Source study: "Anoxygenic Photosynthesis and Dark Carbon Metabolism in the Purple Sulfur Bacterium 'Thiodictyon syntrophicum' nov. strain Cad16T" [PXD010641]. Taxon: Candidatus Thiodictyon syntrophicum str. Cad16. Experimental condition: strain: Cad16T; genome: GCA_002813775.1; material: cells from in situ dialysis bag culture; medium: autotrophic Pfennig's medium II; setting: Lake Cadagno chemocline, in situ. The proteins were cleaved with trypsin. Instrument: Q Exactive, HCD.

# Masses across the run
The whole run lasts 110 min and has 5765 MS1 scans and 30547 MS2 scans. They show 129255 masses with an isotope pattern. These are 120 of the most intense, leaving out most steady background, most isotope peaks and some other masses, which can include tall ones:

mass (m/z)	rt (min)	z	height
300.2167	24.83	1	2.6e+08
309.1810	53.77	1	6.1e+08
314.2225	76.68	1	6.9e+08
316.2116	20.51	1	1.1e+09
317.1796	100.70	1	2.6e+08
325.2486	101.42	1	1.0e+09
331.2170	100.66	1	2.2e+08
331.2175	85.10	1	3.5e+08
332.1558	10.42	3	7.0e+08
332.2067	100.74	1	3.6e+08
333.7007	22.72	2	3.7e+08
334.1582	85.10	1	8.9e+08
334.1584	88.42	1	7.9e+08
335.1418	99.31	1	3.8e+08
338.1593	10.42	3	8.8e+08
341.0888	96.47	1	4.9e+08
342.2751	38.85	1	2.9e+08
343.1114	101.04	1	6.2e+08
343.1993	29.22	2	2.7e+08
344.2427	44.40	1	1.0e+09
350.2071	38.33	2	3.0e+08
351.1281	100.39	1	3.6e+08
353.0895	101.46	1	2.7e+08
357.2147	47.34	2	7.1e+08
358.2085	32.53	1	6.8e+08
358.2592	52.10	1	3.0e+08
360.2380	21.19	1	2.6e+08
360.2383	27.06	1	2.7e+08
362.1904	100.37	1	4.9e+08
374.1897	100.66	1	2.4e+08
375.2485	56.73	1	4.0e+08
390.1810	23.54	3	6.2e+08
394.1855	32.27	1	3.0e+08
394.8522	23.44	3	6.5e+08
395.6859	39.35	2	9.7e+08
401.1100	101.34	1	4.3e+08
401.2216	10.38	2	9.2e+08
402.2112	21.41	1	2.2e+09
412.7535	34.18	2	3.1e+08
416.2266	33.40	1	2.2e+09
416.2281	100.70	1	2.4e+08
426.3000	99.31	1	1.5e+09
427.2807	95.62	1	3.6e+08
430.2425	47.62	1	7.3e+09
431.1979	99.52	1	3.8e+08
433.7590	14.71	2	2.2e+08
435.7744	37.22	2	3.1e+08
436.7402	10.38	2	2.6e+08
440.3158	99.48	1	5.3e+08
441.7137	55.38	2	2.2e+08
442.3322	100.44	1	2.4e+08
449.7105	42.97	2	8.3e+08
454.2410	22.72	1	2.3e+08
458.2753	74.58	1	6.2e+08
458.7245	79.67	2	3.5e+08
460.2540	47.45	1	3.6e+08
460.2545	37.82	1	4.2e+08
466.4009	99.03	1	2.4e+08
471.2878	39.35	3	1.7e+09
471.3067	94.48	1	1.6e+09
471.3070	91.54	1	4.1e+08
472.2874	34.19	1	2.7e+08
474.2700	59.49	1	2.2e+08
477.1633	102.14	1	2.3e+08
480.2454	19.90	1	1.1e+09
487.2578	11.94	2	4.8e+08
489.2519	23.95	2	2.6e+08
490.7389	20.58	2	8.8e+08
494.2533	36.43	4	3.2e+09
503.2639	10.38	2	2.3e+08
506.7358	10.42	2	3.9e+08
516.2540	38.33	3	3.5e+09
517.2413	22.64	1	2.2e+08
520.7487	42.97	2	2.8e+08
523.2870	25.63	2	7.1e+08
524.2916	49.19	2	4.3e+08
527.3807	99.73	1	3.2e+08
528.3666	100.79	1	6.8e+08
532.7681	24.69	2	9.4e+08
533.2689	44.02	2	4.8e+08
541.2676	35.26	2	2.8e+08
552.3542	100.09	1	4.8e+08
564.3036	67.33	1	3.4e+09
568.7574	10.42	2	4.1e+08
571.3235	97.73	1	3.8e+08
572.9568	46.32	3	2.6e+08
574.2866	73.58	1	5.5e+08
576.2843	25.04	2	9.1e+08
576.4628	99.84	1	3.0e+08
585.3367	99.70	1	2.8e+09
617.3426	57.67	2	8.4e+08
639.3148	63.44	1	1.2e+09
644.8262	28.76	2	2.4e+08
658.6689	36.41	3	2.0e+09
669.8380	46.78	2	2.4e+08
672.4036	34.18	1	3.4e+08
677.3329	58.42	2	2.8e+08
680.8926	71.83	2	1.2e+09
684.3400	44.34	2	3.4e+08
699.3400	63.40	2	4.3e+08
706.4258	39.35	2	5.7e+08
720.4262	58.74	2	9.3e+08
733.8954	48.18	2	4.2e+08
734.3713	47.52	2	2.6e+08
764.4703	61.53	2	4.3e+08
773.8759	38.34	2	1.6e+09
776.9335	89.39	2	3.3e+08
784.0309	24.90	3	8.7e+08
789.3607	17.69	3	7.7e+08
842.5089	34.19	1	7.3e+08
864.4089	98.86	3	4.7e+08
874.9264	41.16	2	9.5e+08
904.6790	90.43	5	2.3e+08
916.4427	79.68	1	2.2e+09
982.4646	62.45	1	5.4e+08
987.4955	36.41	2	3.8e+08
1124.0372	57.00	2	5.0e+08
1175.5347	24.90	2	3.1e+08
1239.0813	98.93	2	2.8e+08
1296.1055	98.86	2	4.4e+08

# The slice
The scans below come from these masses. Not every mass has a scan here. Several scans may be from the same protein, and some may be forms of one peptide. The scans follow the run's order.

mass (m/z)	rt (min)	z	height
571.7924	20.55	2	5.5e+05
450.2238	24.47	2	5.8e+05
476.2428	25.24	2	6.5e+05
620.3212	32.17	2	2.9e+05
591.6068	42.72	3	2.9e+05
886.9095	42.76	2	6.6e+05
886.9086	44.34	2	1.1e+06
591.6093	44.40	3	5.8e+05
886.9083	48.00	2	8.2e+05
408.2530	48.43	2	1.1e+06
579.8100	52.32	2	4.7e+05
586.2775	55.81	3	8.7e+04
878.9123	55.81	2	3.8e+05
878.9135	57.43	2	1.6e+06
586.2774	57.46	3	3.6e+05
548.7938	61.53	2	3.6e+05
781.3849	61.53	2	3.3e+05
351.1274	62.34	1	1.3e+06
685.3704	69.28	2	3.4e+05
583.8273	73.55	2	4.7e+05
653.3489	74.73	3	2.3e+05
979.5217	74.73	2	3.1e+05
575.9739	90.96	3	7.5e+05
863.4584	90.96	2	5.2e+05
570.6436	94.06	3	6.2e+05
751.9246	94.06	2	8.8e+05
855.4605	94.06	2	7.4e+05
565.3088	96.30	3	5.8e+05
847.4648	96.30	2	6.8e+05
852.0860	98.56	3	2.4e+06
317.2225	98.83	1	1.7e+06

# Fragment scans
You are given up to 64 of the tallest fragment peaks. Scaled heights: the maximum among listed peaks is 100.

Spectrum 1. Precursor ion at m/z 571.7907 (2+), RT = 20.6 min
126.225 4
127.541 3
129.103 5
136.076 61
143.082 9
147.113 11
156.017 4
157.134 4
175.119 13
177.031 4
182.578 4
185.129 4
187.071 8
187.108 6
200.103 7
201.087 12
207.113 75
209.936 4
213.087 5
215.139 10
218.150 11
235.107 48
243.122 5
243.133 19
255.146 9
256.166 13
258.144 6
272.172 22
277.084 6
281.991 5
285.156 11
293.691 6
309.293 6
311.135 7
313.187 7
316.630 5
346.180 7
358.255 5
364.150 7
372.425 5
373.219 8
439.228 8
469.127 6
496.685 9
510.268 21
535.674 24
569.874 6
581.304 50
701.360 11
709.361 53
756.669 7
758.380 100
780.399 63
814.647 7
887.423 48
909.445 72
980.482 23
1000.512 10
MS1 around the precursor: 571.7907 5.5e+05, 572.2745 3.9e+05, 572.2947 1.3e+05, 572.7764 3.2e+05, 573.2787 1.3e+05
Peak labels:
ion	m/z
y1	175.119
y2	272.172
y3	373.219
y6	701.360
y7	758.380
y8	887.423
y9	1000.512
b2	143.082
b3	256.166
y2-NH3	255.146
Possible peptides:
1. AALEGEAQTPR (prob. 90%)
Likely also present: YAEAQAAYTR (2+, m/z 572.27): b2 235.107, b3 364.150, y3 439.228, y4 510.268, y5 581.304, y6 709.361, y7 780.399, y8 909.445, y9 980.482

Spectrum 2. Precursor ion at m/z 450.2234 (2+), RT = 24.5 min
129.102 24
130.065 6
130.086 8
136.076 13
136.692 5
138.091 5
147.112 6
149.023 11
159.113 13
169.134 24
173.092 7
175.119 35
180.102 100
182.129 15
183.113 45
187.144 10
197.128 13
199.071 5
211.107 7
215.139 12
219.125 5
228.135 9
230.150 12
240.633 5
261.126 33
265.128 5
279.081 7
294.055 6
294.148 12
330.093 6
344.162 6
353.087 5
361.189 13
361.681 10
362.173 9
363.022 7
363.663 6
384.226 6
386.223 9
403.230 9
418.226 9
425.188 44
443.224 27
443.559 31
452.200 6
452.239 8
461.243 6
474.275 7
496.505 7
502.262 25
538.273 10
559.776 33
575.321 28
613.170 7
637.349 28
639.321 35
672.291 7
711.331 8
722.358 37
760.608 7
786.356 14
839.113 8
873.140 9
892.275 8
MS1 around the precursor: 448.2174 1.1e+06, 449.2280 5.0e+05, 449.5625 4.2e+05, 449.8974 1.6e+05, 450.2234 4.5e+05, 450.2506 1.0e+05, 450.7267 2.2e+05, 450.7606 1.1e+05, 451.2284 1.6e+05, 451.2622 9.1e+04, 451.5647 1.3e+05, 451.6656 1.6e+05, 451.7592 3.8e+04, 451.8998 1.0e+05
Peak labels:
ion	m/z
y1	147.112
y2	294.148
y3	425.188
y4	538.273
y5	639.321
y6	786.356
b2	261.126
b3	362.173
y1-H2O	129.102
y1-NH3	130.086
y2-CH4SO	230.150
y3-CH4SO	361.189
y4-CH4SO	474.275
y5-CH4SO	575.321
y6-CH4SO	722.358
b2-CH4SO	197.128
b3-H2O	344.162
prec-CH4SO++	418.226
Possible peptides:
1. IM[Oxidation]TIMM[Oxidation]K (prob. 95%)

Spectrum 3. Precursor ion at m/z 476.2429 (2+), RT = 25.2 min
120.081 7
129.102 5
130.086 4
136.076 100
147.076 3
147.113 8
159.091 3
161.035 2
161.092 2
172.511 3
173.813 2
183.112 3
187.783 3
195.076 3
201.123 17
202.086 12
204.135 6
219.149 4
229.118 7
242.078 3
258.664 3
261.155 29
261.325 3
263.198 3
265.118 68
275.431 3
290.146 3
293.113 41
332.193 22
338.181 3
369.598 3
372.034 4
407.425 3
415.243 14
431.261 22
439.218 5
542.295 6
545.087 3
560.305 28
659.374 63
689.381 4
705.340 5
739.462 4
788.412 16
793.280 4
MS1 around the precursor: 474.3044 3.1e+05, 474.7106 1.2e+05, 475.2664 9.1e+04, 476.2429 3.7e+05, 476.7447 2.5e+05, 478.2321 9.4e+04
Peak labels:
ion	m/z
y1	147.113
y2	204.135
y3	261.155
y4	332.193
y5	431.261
y6	560.305
y7	659.374
y8	788.412
b2	293.113
y1-H2O	129.102
y1-NH3	130.086
y6-H2O	542.295
a2	265.118
int(EV-CO)	201.123
int(EV)	229.118
imm(Y)	136.076
Possible peptides:
1. YEVEVAGGK (prob. 99%)

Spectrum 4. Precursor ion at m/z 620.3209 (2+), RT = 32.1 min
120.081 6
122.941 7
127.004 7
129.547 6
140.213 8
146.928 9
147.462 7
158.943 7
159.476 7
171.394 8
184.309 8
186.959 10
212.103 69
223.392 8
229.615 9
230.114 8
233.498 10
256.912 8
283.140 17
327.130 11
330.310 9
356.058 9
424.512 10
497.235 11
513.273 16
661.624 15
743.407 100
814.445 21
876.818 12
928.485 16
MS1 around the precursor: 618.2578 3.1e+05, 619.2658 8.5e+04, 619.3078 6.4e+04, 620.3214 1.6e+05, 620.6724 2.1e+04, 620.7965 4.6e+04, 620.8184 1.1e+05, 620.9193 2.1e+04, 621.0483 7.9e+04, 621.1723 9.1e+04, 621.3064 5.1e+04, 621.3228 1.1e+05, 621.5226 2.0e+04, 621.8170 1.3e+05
Peak labels:
ion	m/z
y6	743.407
y7	814.445
y8	928.485
y9++	513.273
b5	497.235
int(PNA)	283.140
int(DPN)	327.130
Possible peptides:
1. VDPNAPLETQR (prob. 90%)

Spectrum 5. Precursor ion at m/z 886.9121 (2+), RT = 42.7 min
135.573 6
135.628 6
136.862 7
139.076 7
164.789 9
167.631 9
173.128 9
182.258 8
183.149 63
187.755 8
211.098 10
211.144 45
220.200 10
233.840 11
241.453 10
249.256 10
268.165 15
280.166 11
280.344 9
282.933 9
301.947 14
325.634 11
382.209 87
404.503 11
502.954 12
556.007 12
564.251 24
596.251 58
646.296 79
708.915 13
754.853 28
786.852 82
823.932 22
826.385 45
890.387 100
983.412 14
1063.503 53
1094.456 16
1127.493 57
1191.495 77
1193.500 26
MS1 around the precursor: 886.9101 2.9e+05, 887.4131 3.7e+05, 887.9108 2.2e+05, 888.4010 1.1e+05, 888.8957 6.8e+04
Peak labels:
ion	m/z
y6	646.296
y8	890.387
y11	1191.495
y11++	596.251
y15++	786.852
y8-CH4SO	826.385
y11-CH4SO	1127.493
y11-CH4SO++	564.251
y15-CH4SO++	754.853
b3-H2O	280.166
a2	173.128
int(PLG)	268.165
int(PLGN)	382.209
Possible peptides:
1. VTPLGNPGM[Oxidation]PM[Oxidation]PGGMER (prob. 90%)

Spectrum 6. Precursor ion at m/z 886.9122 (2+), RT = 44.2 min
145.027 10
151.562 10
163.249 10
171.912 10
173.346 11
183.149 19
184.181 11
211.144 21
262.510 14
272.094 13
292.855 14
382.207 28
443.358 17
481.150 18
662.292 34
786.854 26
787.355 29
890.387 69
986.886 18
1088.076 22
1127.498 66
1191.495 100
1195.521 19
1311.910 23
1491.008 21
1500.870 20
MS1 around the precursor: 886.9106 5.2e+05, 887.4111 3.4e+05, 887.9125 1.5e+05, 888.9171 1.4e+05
Same precursor as scan 5. A modification may sit on another residue here, which would move the fragments between the two sites. The peaks in common include scan 5's y8, y11 and y15++.
Peak labels:
ion	m/z
y6	662.292
y8	890.387
y11	1191.495
y15++	786.854
y11-CH4SO	1127.498
int(PLGN)	382.207
y15++ M+1	787.355
Possible peptides:
1. VTPLGNPGM[Oxidation]PMPGGM[Oxidation]ER (prob. 85%)

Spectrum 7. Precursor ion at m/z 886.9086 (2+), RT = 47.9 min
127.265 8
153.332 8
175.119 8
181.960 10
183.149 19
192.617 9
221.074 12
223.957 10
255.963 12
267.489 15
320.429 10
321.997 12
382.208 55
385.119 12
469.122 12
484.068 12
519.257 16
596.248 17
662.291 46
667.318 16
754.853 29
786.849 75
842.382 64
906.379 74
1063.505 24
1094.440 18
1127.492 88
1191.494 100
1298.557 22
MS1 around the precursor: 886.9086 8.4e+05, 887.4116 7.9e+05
Same precursor as scan 5, but 5 min later. A modification may sit on another residue here, which would move the fragments between the two sites. Shared peaks include scan 5's y11, y11++ and y15++.
Peak labels:
ion	m/z
y1	175.119
y6	662.291
y8	906.379
y10	1094.440
y11	1191.494
y11++	596.248
y15++	786.849
y8-CH4SO	842.382
y11-CH4SO	1127.492
y13-CH4SO	1298.557
y15-CH4SO++	754.853
int(PLGN)	382.208
Possible peptides:
1. VTPLGNPGMPM[Oxidation]PGGM[Oxidation]ER (prob. 90%)

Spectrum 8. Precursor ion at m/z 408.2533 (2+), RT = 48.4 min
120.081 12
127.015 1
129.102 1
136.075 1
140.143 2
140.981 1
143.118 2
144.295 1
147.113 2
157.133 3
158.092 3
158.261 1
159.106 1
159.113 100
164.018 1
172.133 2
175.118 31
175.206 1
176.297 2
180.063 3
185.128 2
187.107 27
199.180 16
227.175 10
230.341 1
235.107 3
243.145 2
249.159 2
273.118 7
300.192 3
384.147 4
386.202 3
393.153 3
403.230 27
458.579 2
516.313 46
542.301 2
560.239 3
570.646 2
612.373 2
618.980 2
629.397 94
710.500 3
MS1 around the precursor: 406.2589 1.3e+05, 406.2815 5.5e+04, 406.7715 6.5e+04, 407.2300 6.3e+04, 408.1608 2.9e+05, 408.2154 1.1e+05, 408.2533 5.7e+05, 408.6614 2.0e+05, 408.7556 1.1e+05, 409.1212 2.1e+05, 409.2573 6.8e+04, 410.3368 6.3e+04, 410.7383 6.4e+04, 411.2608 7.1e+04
Peak labels:
ion	m/z
y1	175.118
y3	403.230
y4	516.313
y5	629.397
b2	187.107
b3	300.192
y1-NH3	158.092
y2-NH3	273.118
y3-NH3	386.202
y5-NH3	612.373
a2	159.113
int(LL-CO)	199.180
int(LL)	227.175
Possible peptides:
1. SVLLLDR (prob. 98%)

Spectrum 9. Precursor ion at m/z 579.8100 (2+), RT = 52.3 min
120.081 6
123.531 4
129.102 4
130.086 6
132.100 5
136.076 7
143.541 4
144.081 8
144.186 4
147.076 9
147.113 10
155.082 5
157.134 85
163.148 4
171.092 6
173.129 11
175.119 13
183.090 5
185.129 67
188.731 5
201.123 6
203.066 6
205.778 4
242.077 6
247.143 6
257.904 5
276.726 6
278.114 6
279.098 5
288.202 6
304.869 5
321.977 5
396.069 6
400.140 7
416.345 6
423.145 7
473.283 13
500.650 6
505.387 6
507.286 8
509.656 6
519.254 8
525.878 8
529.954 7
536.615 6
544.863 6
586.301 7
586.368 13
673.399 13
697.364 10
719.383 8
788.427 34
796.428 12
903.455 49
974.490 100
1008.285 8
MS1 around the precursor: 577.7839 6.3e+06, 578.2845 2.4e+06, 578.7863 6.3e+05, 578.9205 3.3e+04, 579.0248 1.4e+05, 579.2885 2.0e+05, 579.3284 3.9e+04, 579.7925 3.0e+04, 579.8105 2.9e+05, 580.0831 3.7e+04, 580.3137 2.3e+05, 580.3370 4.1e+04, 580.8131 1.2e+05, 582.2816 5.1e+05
Peak labels:
ion	m/z
y1	175.119
y2	288.202
y4	473.283
y5	586.368
y6	673.399
y7	788.427
y8	903.455
y9	974.490
b2	185.129
a2	157.134
int(SL-CO)	173.129
int(SL)	201.123
int(DS)	203.066
Possible peptides:
1. ALADDSLNALR (prob. 99%)

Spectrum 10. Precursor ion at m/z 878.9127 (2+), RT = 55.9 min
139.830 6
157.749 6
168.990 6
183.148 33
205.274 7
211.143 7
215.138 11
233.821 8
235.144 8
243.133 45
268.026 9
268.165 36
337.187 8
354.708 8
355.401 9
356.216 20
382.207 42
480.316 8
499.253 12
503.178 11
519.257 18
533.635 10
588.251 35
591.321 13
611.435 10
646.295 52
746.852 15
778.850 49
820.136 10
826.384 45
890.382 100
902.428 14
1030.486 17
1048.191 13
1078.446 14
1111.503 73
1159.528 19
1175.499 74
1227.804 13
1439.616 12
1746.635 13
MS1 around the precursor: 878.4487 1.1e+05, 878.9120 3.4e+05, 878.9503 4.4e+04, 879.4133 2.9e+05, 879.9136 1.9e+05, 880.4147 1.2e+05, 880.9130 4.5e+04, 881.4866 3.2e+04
Against scan 7, the neutral mass is about 15.99 Da lighter. Moved by the same mass, divided by the ion's charge: scan 7's y6 to 646.295, y8 to 890.382, y10 to 1078.446, y11 to 1175.499, y11++ to 588.251.
Peak labels:
ion	m/z
y6	646.295
y8	890.382
y10	1078.446
y11	1175.499
y11++	588.251
y15++	778.850
y8-CH4SO	826.384
y11-CH4SO	1111.503
y15-CH4SO++	746.852
int(PLG)	268.165
int(PLGN)	382.207
Possible peptides:
1. VTPLGNPGMPM[Oxidation]PGGMER (prob. 90%)

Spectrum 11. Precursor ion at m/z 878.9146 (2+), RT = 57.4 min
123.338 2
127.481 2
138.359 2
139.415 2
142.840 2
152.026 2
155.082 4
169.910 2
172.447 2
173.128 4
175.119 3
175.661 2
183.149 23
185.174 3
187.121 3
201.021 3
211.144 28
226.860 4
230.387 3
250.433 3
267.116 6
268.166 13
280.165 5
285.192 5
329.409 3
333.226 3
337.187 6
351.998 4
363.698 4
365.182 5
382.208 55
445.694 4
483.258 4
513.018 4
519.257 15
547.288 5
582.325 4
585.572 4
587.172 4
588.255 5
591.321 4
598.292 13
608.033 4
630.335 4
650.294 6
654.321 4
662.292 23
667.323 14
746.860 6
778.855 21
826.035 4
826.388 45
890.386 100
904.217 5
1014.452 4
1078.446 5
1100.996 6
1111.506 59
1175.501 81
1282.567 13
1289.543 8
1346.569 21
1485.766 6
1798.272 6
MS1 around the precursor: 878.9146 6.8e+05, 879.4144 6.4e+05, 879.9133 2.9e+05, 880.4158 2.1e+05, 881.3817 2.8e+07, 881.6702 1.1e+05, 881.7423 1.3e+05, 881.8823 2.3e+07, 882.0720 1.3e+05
Same precursor as scan 10, but 2 min later. A modification may sit on another residue here, which would move the fragments between the two sites. Shared peaks include that scan's y8, y10, y11, y11++ and y15++.
Peak labels:
ion	m/z
y1	175.119
y6	662.292
y8	890.386
y8++	445.694
y10	1078.446
y11	1175.501
y11++	588.255
y12	1289.543
y13	1346.569
y15++	778.855
b6	582.325
y6-CH4SO	598.292
y8-CH4SO	826.388
y10-CH4SO	1014.452
y11-CH4SO	1111.506
y13-CH4SO	1282.567
y15-CH4SO++	746.860
b3-H2O	280.165
a2	173.128
int(PLG)	268.166
int(PLGN)	382.208
Possible peptides:
1. VTPLGNPGMPMPGGM[Oxidation]ER (prob. 98%)

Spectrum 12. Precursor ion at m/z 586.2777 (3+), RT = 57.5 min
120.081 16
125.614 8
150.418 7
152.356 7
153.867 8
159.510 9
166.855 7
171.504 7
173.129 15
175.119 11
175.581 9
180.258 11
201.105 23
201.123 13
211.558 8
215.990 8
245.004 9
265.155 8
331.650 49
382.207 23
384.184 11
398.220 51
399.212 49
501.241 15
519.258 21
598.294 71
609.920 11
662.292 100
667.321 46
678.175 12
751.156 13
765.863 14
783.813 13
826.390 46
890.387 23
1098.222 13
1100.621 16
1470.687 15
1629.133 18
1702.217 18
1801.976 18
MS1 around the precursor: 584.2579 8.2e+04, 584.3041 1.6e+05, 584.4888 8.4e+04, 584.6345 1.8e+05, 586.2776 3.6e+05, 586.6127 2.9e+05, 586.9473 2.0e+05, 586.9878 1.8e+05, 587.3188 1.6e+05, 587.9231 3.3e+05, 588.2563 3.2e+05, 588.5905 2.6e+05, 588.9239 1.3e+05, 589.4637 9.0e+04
Same neutral mass as scan 11, at another charge and at about the same time. Shared peaks include scan 11's y1, y6 and y8.
Peak labels:
ion	m/z
y1	175.119
y6	662.292
y6++	331.650
y8	890.387
b2	201.123
y5-CH4SO	501.241
y6-CH4SO	598.294
y8-CH4SO	826.390
a2	173.129
int(PLGN)	382.207
Possible peptides:
1. VTPLGNPGMPMPGGM[Oxidation]ER (prob. 90%)

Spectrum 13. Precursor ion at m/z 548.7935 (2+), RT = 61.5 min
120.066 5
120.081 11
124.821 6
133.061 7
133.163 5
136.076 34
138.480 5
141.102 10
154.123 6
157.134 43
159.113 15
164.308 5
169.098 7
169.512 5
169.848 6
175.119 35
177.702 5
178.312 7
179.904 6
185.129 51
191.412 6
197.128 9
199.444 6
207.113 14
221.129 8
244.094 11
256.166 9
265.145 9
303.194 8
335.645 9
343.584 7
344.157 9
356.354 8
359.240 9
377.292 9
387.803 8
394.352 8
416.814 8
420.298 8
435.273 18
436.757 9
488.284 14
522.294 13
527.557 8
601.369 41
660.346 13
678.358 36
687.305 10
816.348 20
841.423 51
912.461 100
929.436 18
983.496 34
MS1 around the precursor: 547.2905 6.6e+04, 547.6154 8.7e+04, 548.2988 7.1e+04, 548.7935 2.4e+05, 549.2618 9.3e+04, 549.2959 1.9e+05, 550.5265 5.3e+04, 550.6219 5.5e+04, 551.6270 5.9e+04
Peak labels:
ion	m/z
y1	175.119
y3	435.273
y5	678.358
y6	841.423
y7	912.461
y8	983.496
b2	185.129
b3	256.166
y5-H2O	660.346
a2	157.134
int(QD)	244.094
imm(F)	120.081
imm(Y)	136.076
Possible peptides:
1. LAAYQDFLR (prob. 99%)
Likely also present: NTAREDELIIELAR (3+, m/z 548.30): y3 359.240, y4 488.284, y5 601.369, b6 687.305, b7 816.348, b8 929.436

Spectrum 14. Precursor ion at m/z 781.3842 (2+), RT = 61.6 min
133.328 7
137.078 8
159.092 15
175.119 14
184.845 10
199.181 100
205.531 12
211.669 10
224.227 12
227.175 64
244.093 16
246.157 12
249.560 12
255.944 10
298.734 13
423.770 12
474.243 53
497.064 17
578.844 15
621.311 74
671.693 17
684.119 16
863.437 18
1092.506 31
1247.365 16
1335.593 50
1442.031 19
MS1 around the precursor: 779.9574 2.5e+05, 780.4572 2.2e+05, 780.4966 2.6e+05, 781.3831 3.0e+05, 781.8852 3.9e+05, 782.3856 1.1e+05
Peak labels:
ion	m/z
y1	175.119
y2	246.157
y5	474.243
y6	621.311
y8	863.437
y11	1092.506
y14	1335.593
b2	227.175
a2	199.181
int(AGD)	244.093
Possible peptides:
1. LLAGDGGDEIFGGNAR (prob. 90%)

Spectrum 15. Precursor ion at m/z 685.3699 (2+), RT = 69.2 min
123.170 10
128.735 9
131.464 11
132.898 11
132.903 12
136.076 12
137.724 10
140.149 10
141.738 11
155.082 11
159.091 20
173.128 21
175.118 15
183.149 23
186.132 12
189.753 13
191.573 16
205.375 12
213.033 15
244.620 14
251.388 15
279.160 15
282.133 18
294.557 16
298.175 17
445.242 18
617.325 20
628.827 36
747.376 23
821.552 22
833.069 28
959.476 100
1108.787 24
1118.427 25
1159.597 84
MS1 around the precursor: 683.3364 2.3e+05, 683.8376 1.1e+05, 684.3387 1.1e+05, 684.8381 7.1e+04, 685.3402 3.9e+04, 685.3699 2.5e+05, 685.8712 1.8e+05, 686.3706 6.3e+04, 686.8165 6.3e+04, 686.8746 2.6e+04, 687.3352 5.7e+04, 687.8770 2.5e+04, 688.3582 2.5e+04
Peak labels:
ion	m/z
y1	175.118
y5	617.325
y9	959.476
y11	1159.597
y12++	628.827
b3	298.175
a2	183.149
Possible peptides:
1. LPSLGADVEEIAR (prob. 95%)

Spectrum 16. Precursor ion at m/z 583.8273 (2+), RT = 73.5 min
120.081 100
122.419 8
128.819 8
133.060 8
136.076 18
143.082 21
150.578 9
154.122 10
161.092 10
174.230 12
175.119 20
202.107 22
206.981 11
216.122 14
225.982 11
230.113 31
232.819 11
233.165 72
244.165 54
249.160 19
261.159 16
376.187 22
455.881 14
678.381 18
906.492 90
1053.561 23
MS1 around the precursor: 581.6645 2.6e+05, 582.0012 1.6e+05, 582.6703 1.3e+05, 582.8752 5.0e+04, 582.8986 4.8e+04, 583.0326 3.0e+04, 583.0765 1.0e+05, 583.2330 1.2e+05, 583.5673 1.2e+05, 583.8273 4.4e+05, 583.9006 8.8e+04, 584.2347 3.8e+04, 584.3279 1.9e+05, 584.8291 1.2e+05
Peak labels:
ion	m/z
y2	244.165
y6	678.381
y8	906.492
y9	1053.561
b2	261.159
b3	376.187
y5-H2O++	249.160
a2	233.165
imm(F)	120.081
imm(Y)	136.076
Possible peptides:
1. IFDIYLASPK (prob. 99%)

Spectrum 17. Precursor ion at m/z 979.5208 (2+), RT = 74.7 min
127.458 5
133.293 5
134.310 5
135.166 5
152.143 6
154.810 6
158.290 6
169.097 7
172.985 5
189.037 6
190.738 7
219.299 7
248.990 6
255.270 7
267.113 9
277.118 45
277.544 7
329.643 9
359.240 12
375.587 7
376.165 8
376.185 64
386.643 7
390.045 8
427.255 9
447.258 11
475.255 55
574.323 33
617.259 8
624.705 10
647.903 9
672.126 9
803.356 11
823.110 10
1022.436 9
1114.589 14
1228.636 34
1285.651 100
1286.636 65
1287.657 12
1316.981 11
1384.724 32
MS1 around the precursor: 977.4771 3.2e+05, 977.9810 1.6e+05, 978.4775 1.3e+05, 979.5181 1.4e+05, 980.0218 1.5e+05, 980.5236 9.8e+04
Peak labels:
ion	m/z
y3	359.240
y12	1114.589
y14	1228.636
y15	1285.651
y16	1384.724
b2	277.118
b3	376.185
b4	475.255
b5	574.323
a4	447.258
int(PA)	169.097
int(EVVV)	427.255
Possible peptides:
1. FEVVVVGGGPAGATAATDLAR (prob. 90%)

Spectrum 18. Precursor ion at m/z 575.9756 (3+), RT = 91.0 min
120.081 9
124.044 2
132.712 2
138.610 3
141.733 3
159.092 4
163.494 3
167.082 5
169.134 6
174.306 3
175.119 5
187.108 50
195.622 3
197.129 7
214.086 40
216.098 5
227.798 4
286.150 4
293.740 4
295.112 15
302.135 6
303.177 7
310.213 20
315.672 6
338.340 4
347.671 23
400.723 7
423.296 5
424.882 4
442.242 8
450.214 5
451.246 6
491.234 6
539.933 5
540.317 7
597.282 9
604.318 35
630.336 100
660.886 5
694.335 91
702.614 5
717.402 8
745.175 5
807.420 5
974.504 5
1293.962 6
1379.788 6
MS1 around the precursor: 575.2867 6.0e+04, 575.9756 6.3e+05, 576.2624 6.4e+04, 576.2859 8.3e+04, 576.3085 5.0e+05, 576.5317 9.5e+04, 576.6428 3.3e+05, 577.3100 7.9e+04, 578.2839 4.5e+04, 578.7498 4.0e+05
Peak labels:
ion	m/z
y1	175.119
y2	303.177
y3	450.214
y4	597.282
y5	694.335
y5++	347.671
y6	807.420
b2	295.112
b4	491.234
b5	604.318
b6	717.402
y2-NH3	286.150
y5-CH4SO	630.336
y5-CH4SO++	315.672
b5-CH4SO	540.317
int(PVL)	310.213
int(PVLL)	423.296
imm(F)	120.081
Possible peptides:
1. FM[Oxidation]PVLLTTLPFM[Oxidation]QR (prob. 99%)

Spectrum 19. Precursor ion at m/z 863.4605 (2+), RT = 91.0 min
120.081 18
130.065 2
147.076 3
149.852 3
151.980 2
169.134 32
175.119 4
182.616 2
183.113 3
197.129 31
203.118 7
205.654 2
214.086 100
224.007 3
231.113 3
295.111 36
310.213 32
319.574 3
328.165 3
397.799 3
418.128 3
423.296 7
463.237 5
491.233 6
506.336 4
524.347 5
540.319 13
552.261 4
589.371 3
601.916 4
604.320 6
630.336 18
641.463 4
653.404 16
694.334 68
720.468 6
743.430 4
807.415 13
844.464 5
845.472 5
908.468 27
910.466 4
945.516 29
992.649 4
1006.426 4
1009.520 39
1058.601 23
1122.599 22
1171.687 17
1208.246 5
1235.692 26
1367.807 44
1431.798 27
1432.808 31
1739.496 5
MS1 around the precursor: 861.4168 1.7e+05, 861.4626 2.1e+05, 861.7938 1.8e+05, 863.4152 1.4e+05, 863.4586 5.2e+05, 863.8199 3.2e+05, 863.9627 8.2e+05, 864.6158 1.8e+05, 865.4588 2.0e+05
Same neutral mass as scan 18, at another charge and at about the same time. Recurring here: scan 18's b2, b4, b5, y1, y5 and y6.
Peak labels:
ion	m/z
y1	175.119
y5	694.334
y6	807.415
y7	908.468
y8	1009.520
y9	1122.599
y10	1235.692
y12	1431.798
b2	295.111
b4	491.233
b5	604.320
y5-CH4SO	630.336
y7-CH4SO	844.464
y8-CH4SO	945.516
y9-CH4SO	1058.601
y10-CH4SO	1171.687
y12-CH4SO	1367.807
b2-CH4SO	231.113
b3-CH4SO	328.165
b5-CH4SO	540.319
b6-CH4SO	653.404
a4	463.237
int(PVL)	310.213
int(PVLL)	423.296
int(PVLLT)	524.347
imm(F)	120.081
y7-CH4SO M+1	845.472
y12 M+1	1432.808
Possible peptides:
1. FM[Oxidation]PVLLTTLPFM[Oxidation]QR (prob. 99%)

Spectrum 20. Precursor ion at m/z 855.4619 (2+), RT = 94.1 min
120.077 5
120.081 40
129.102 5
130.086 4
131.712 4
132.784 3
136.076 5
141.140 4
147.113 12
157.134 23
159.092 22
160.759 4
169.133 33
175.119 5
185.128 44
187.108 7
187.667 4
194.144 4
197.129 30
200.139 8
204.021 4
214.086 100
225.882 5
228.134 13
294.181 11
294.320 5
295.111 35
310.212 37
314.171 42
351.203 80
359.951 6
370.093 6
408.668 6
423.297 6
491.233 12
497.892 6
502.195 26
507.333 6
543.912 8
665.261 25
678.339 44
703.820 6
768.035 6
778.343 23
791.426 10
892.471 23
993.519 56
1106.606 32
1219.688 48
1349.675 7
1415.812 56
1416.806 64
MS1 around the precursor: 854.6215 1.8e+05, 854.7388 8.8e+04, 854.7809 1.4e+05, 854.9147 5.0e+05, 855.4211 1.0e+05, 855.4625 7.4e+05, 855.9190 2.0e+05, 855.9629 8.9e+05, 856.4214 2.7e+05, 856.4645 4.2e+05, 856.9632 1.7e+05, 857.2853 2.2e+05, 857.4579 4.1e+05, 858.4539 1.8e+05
Relative to scan 18, the neutral mass is about 16.00 Da lighter. Shared peaks include scan 18's b2, b4 and y1. Shifted by that mass: scan 18's y5 to 678.339, y6 to 791.426.
Peak labels:
ion	m/z
y1	175.119
y5	678.339
y6	791.426
y7	892.471
y8	993.519
y9	1106.606
y10	1219.688
y12	1415.812
b2	295.111
b4	491.233
int(PVL)	310.212
int(PVLL)	423.297
imm(F)	120.081
y12 M+1	1416.806
Possible peptides:
1. FM[Oxidation]PVLLTTLPFMQR (prob. 99%)

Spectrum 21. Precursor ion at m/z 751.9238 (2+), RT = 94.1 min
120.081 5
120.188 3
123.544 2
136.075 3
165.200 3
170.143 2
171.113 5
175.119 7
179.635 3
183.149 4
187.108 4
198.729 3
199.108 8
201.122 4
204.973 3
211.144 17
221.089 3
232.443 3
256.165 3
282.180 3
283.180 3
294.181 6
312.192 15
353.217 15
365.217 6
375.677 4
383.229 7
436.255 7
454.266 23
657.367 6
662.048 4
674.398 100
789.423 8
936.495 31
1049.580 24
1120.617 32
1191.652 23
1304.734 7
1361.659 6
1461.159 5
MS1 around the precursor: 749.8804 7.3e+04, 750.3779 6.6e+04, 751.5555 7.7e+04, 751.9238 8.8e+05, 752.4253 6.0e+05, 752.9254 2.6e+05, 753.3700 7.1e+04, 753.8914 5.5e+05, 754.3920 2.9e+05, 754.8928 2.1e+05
Peak labels:
ion	m/z
y1	175.119
y6	674.398
y7	789.423
y8	936.495
y9	1049.580
y10	1120.617
y11	1191.652
y12	1304.734
b2	199.108
b3	312.192
b4	383.229
b5	454.266
y6-NH3	657.367
b3-H2O	294.181
b4-H2O	365.217
b5-H2O	436.255
a2	171.113
int(PL-CO)	183.149
int(PL)	211.144
int(LAA)	256.165
int(PLA)	282.180
int(PLAA)	353.217
imm(F)	120.081
Possible peptides:
1. TPLAAIFDPAFLAR (prob. 99%)

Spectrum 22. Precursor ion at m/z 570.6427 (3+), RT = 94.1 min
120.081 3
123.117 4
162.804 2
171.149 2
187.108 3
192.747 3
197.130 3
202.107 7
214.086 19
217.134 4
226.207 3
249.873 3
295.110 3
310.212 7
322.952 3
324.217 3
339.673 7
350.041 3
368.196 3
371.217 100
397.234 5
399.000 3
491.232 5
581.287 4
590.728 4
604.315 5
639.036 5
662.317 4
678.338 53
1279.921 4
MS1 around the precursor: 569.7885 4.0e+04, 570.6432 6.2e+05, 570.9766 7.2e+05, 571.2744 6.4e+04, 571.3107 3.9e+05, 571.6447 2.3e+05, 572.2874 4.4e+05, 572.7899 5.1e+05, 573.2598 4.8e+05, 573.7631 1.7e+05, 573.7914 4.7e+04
The same neutral mass as scan 20, in a different charge state and at about the same time. Recurring here: scan 20's b2, b4 and y5.
Peak labels:
ion	m/z
y4	581.287
y5	678.338
y5++	339.673
b2	295.110
b4	491.232
b5	604.315
int(PVL)	310.212
imm(F)	120.081
Possible peptides:
1. FM[Oxidation]PVLLTTLPFMQR (prob. 90%)

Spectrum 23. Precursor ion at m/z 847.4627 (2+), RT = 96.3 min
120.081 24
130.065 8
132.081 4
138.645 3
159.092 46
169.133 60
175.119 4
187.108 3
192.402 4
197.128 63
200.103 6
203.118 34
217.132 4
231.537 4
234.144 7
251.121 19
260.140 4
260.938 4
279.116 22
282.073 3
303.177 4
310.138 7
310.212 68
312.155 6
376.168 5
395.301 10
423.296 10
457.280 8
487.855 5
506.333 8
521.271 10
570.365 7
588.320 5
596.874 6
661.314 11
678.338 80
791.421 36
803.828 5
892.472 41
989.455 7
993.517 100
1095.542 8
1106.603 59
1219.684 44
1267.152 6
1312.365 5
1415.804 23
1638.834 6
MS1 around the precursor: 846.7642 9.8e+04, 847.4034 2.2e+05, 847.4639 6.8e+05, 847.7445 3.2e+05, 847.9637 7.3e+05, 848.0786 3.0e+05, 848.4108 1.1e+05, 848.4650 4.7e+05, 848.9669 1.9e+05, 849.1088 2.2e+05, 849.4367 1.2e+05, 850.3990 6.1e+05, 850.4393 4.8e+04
Relative to scan 22, the neutral mass is about 16.00 Da lighter. Shared peaks include scan 22's y5. Moved by the same mass: scan 22's b2 to 279.116, b5 to 588.320.
Peak labels:
ion	m/z
y1	175.119
y2	303.177
y5	678.338
y6	791.421
y7	892.472
y8	993.517
y9	1106.603
y10	1219.684
y12	1415.804
b2	279.116
b3	376.168
b5	588.320
y5-NH3	661.314
a2	251.121
int(PV-CO)	169.133
int(PV)	197.128
int(PVL)	310.212
int(PVLL)	423.296
imm(F)	120.081
Possible peptides:
1. FMPVLLTTLPFMQR (prob. 99%)

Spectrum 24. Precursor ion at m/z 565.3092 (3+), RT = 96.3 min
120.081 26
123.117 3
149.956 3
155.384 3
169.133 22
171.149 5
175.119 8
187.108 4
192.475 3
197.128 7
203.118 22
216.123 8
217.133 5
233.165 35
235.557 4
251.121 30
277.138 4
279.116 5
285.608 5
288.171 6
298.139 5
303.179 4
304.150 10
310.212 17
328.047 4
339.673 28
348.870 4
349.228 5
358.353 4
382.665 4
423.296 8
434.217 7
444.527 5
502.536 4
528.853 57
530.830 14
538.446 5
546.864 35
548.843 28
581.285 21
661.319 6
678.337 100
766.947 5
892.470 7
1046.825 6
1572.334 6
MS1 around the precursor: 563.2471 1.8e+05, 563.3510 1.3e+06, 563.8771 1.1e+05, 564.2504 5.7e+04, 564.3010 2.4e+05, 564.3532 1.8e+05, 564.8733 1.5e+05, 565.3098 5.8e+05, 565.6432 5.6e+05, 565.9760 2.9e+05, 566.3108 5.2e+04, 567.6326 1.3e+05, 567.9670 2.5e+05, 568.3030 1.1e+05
The same neutral mass as scan 23, at another charge and at about the same time. The peaks in common include that scan's b2, y1, y2, y5 and y7.
Peak labels:
ion	m/z
y1	175.119
y2	303.179
y3	434.217
y4	581.285
y5	678.337
y5++	339.673
y7	892.470
b2	279.116
a2	251.121
int(PVL)	310.212
int(PVLL)	423.296
imm(F)	120.081
Possible peptides:
1. FMPVLLTTLPFMQR (prob. 99%)

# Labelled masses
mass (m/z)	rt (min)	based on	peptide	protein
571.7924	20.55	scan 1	AALEGEAQTPR	Tetratricopeptide repeat protein (A0A2K8UEZ2)
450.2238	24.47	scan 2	IM[Oxidation]TIMM[Oxidation]K	Peroxiredoxin family protein (A0A2K8UAC2)
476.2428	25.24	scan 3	YEVEVAGGK	Geranylgeranyl diphosphate reductase (A0A2K8UIU2)
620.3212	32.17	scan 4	VDPNAPLETQR	asparagine synthase (glutamine-hydrolyzing) (A0A2K8UGD4)
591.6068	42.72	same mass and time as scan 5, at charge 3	VTPLGNPGM[Oxidation]PM[Oxidation]PGGMER	Peroxiredoxin family protein (A0A2K8UAC2)
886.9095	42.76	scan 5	VTPLGNPGM[Oxidation]PM[Oxidation]PGGMER	Peroxiredoxin family protein (A0A2K8UAC2)
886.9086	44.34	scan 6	VTPLGNPGM[Oxidation]PMPGGM[Oxidation]ER	Peroxiredoxin family protein (A0A2K8UAC2)
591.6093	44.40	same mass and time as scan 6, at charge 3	VTPLGNPGM[Oxidation]PMPGGM[Oxidation]ER	Peroxiredoxin family protein (A0A2K8UAC2)
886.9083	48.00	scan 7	VTPLGNPGMPM[Oxidation]PGGM[Oxidation]ER	Peroxiredoxin family protein (A0A2K8UAC2)
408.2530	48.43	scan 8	SVLLLDR	Geranylgeranyl diphosphate reductase (A0A2K8UIU2)
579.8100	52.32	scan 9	ALADDSLNALR	asparagine synthase (glutamine-hydrolyzing) (A0A2K8UGD4)
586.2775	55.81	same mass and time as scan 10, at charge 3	VTPLGNPGMPM[Oxidation]PGGMER	Peroxiredoxin family protein (A0A2K8UAC2)
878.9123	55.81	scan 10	VTPLGNPGMPM[Oxidation]PGGMER	Peroxiredoxin family protein (A0A2K8UAC2)
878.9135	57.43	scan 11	VTPLGNPGMPMPGGM[Oxidation]ER	Peroxiredoxin family protein (A0A2K8UAC2)
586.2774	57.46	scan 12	VTPLGNPGMPMPGGM[Oxidation]ER	Peroxiredoxin family protein (A0A2K8UAC2)
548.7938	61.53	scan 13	LAAYQDFLR	Tetratricopeptide repeat protein (A0A2K8UEZ2)
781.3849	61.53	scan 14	LLAGDGGDEIFGGNAR	asparagine synthase (glutamine-hydrolyzing) (A0A2K8UGD4)
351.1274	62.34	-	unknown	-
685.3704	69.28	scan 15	LPSLGADVEEIAR	Tetratricopeptide repeat protein (A0A2K8UEZ2)
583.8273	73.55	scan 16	IFDIYLASPK	Tetratricopeptide repeat protein (A0A2K8UEZ2)
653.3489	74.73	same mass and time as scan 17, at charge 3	FEVVVVGGGPAGATAATDLAR	Geranylgeranyl diphosphate reductase (A0A2K8UIU2)
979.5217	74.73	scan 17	FEVVVVGGGPAGATAATDLAR	Geranylgeranyl diphosphate reductase (A0A2K8UIU2)
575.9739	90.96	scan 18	FM[Oxidation]PVLLTTLPFM[Oxidation]QR	Peroxiredoxin family protein (A0A2K8UAC2)
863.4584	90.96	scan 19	FM[Oxidation]PVLLTTLPFM[Oxidation]QR	Peroxiredoxin family protein (A0A2K8UAC2)
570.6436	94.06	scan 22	FM[Oxidation]PVLLTTLPFMQR	Peroxiredoxin family protein (A0A2K8UAC2)
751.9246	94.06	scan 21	TPLAAIFDPAFLAR	asparagine synthase (glutamine-hydrolyzing) (A0A2K8UGD4)
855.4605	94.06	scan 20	FM[Oxidation]PVLLTTLPFMQR	Peroxiredoxin family protein (A0A2K8UAC2)
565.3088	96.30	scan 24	FMPVLLTTLPFMQR	Peroxiredoxin family protein (A0A2K8UAC2)
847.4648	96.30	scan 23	FMPVLLTTLPFMQR	Peroxiredoxin family protein (A0A2K8UAC2)
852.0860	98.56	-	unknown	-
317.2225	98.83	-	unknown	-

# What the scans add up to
- Scans 1, 13, 15 and 16: 4 peptides of Tetratricopeptide repeat protein (THSYN_26600, A0A2K8UEZ2, Candidatus Thiodictyon). These scans cover residues 487-499, 536-545, 631-639 and 654-664 of its 666 residues.
- Scans 2, 5, 6, 7, 10, 11, 12, 18, 19, 20, 22, 23 and 24: 3 peptides of Peroxiredoxin family protein (THSYN_17320, A0A2K8UAC2, Candidatus Thiodictyon). These scans cover residues 55-92 of its 159 residues.
- Scans 3, 8 and 17: 3 peptides of Geranylgeranyl diphosphate reductase (THSYN_31555, A0A2K8UIU2, Candidatus Thiodictyon). These scans cover residues 7-27, 31-37 and 132-140 of its 400 residues.
- Scans 4, 9, 14 and 21: 4 peptides of asparagine synthase (glutamine-hydrolyzing) (THSYN_03805, A0A2K8UGD4, Candidatus Thiodictyon). These scans cover residues 341-356, 420-444 and 554-564 of its 608 residues.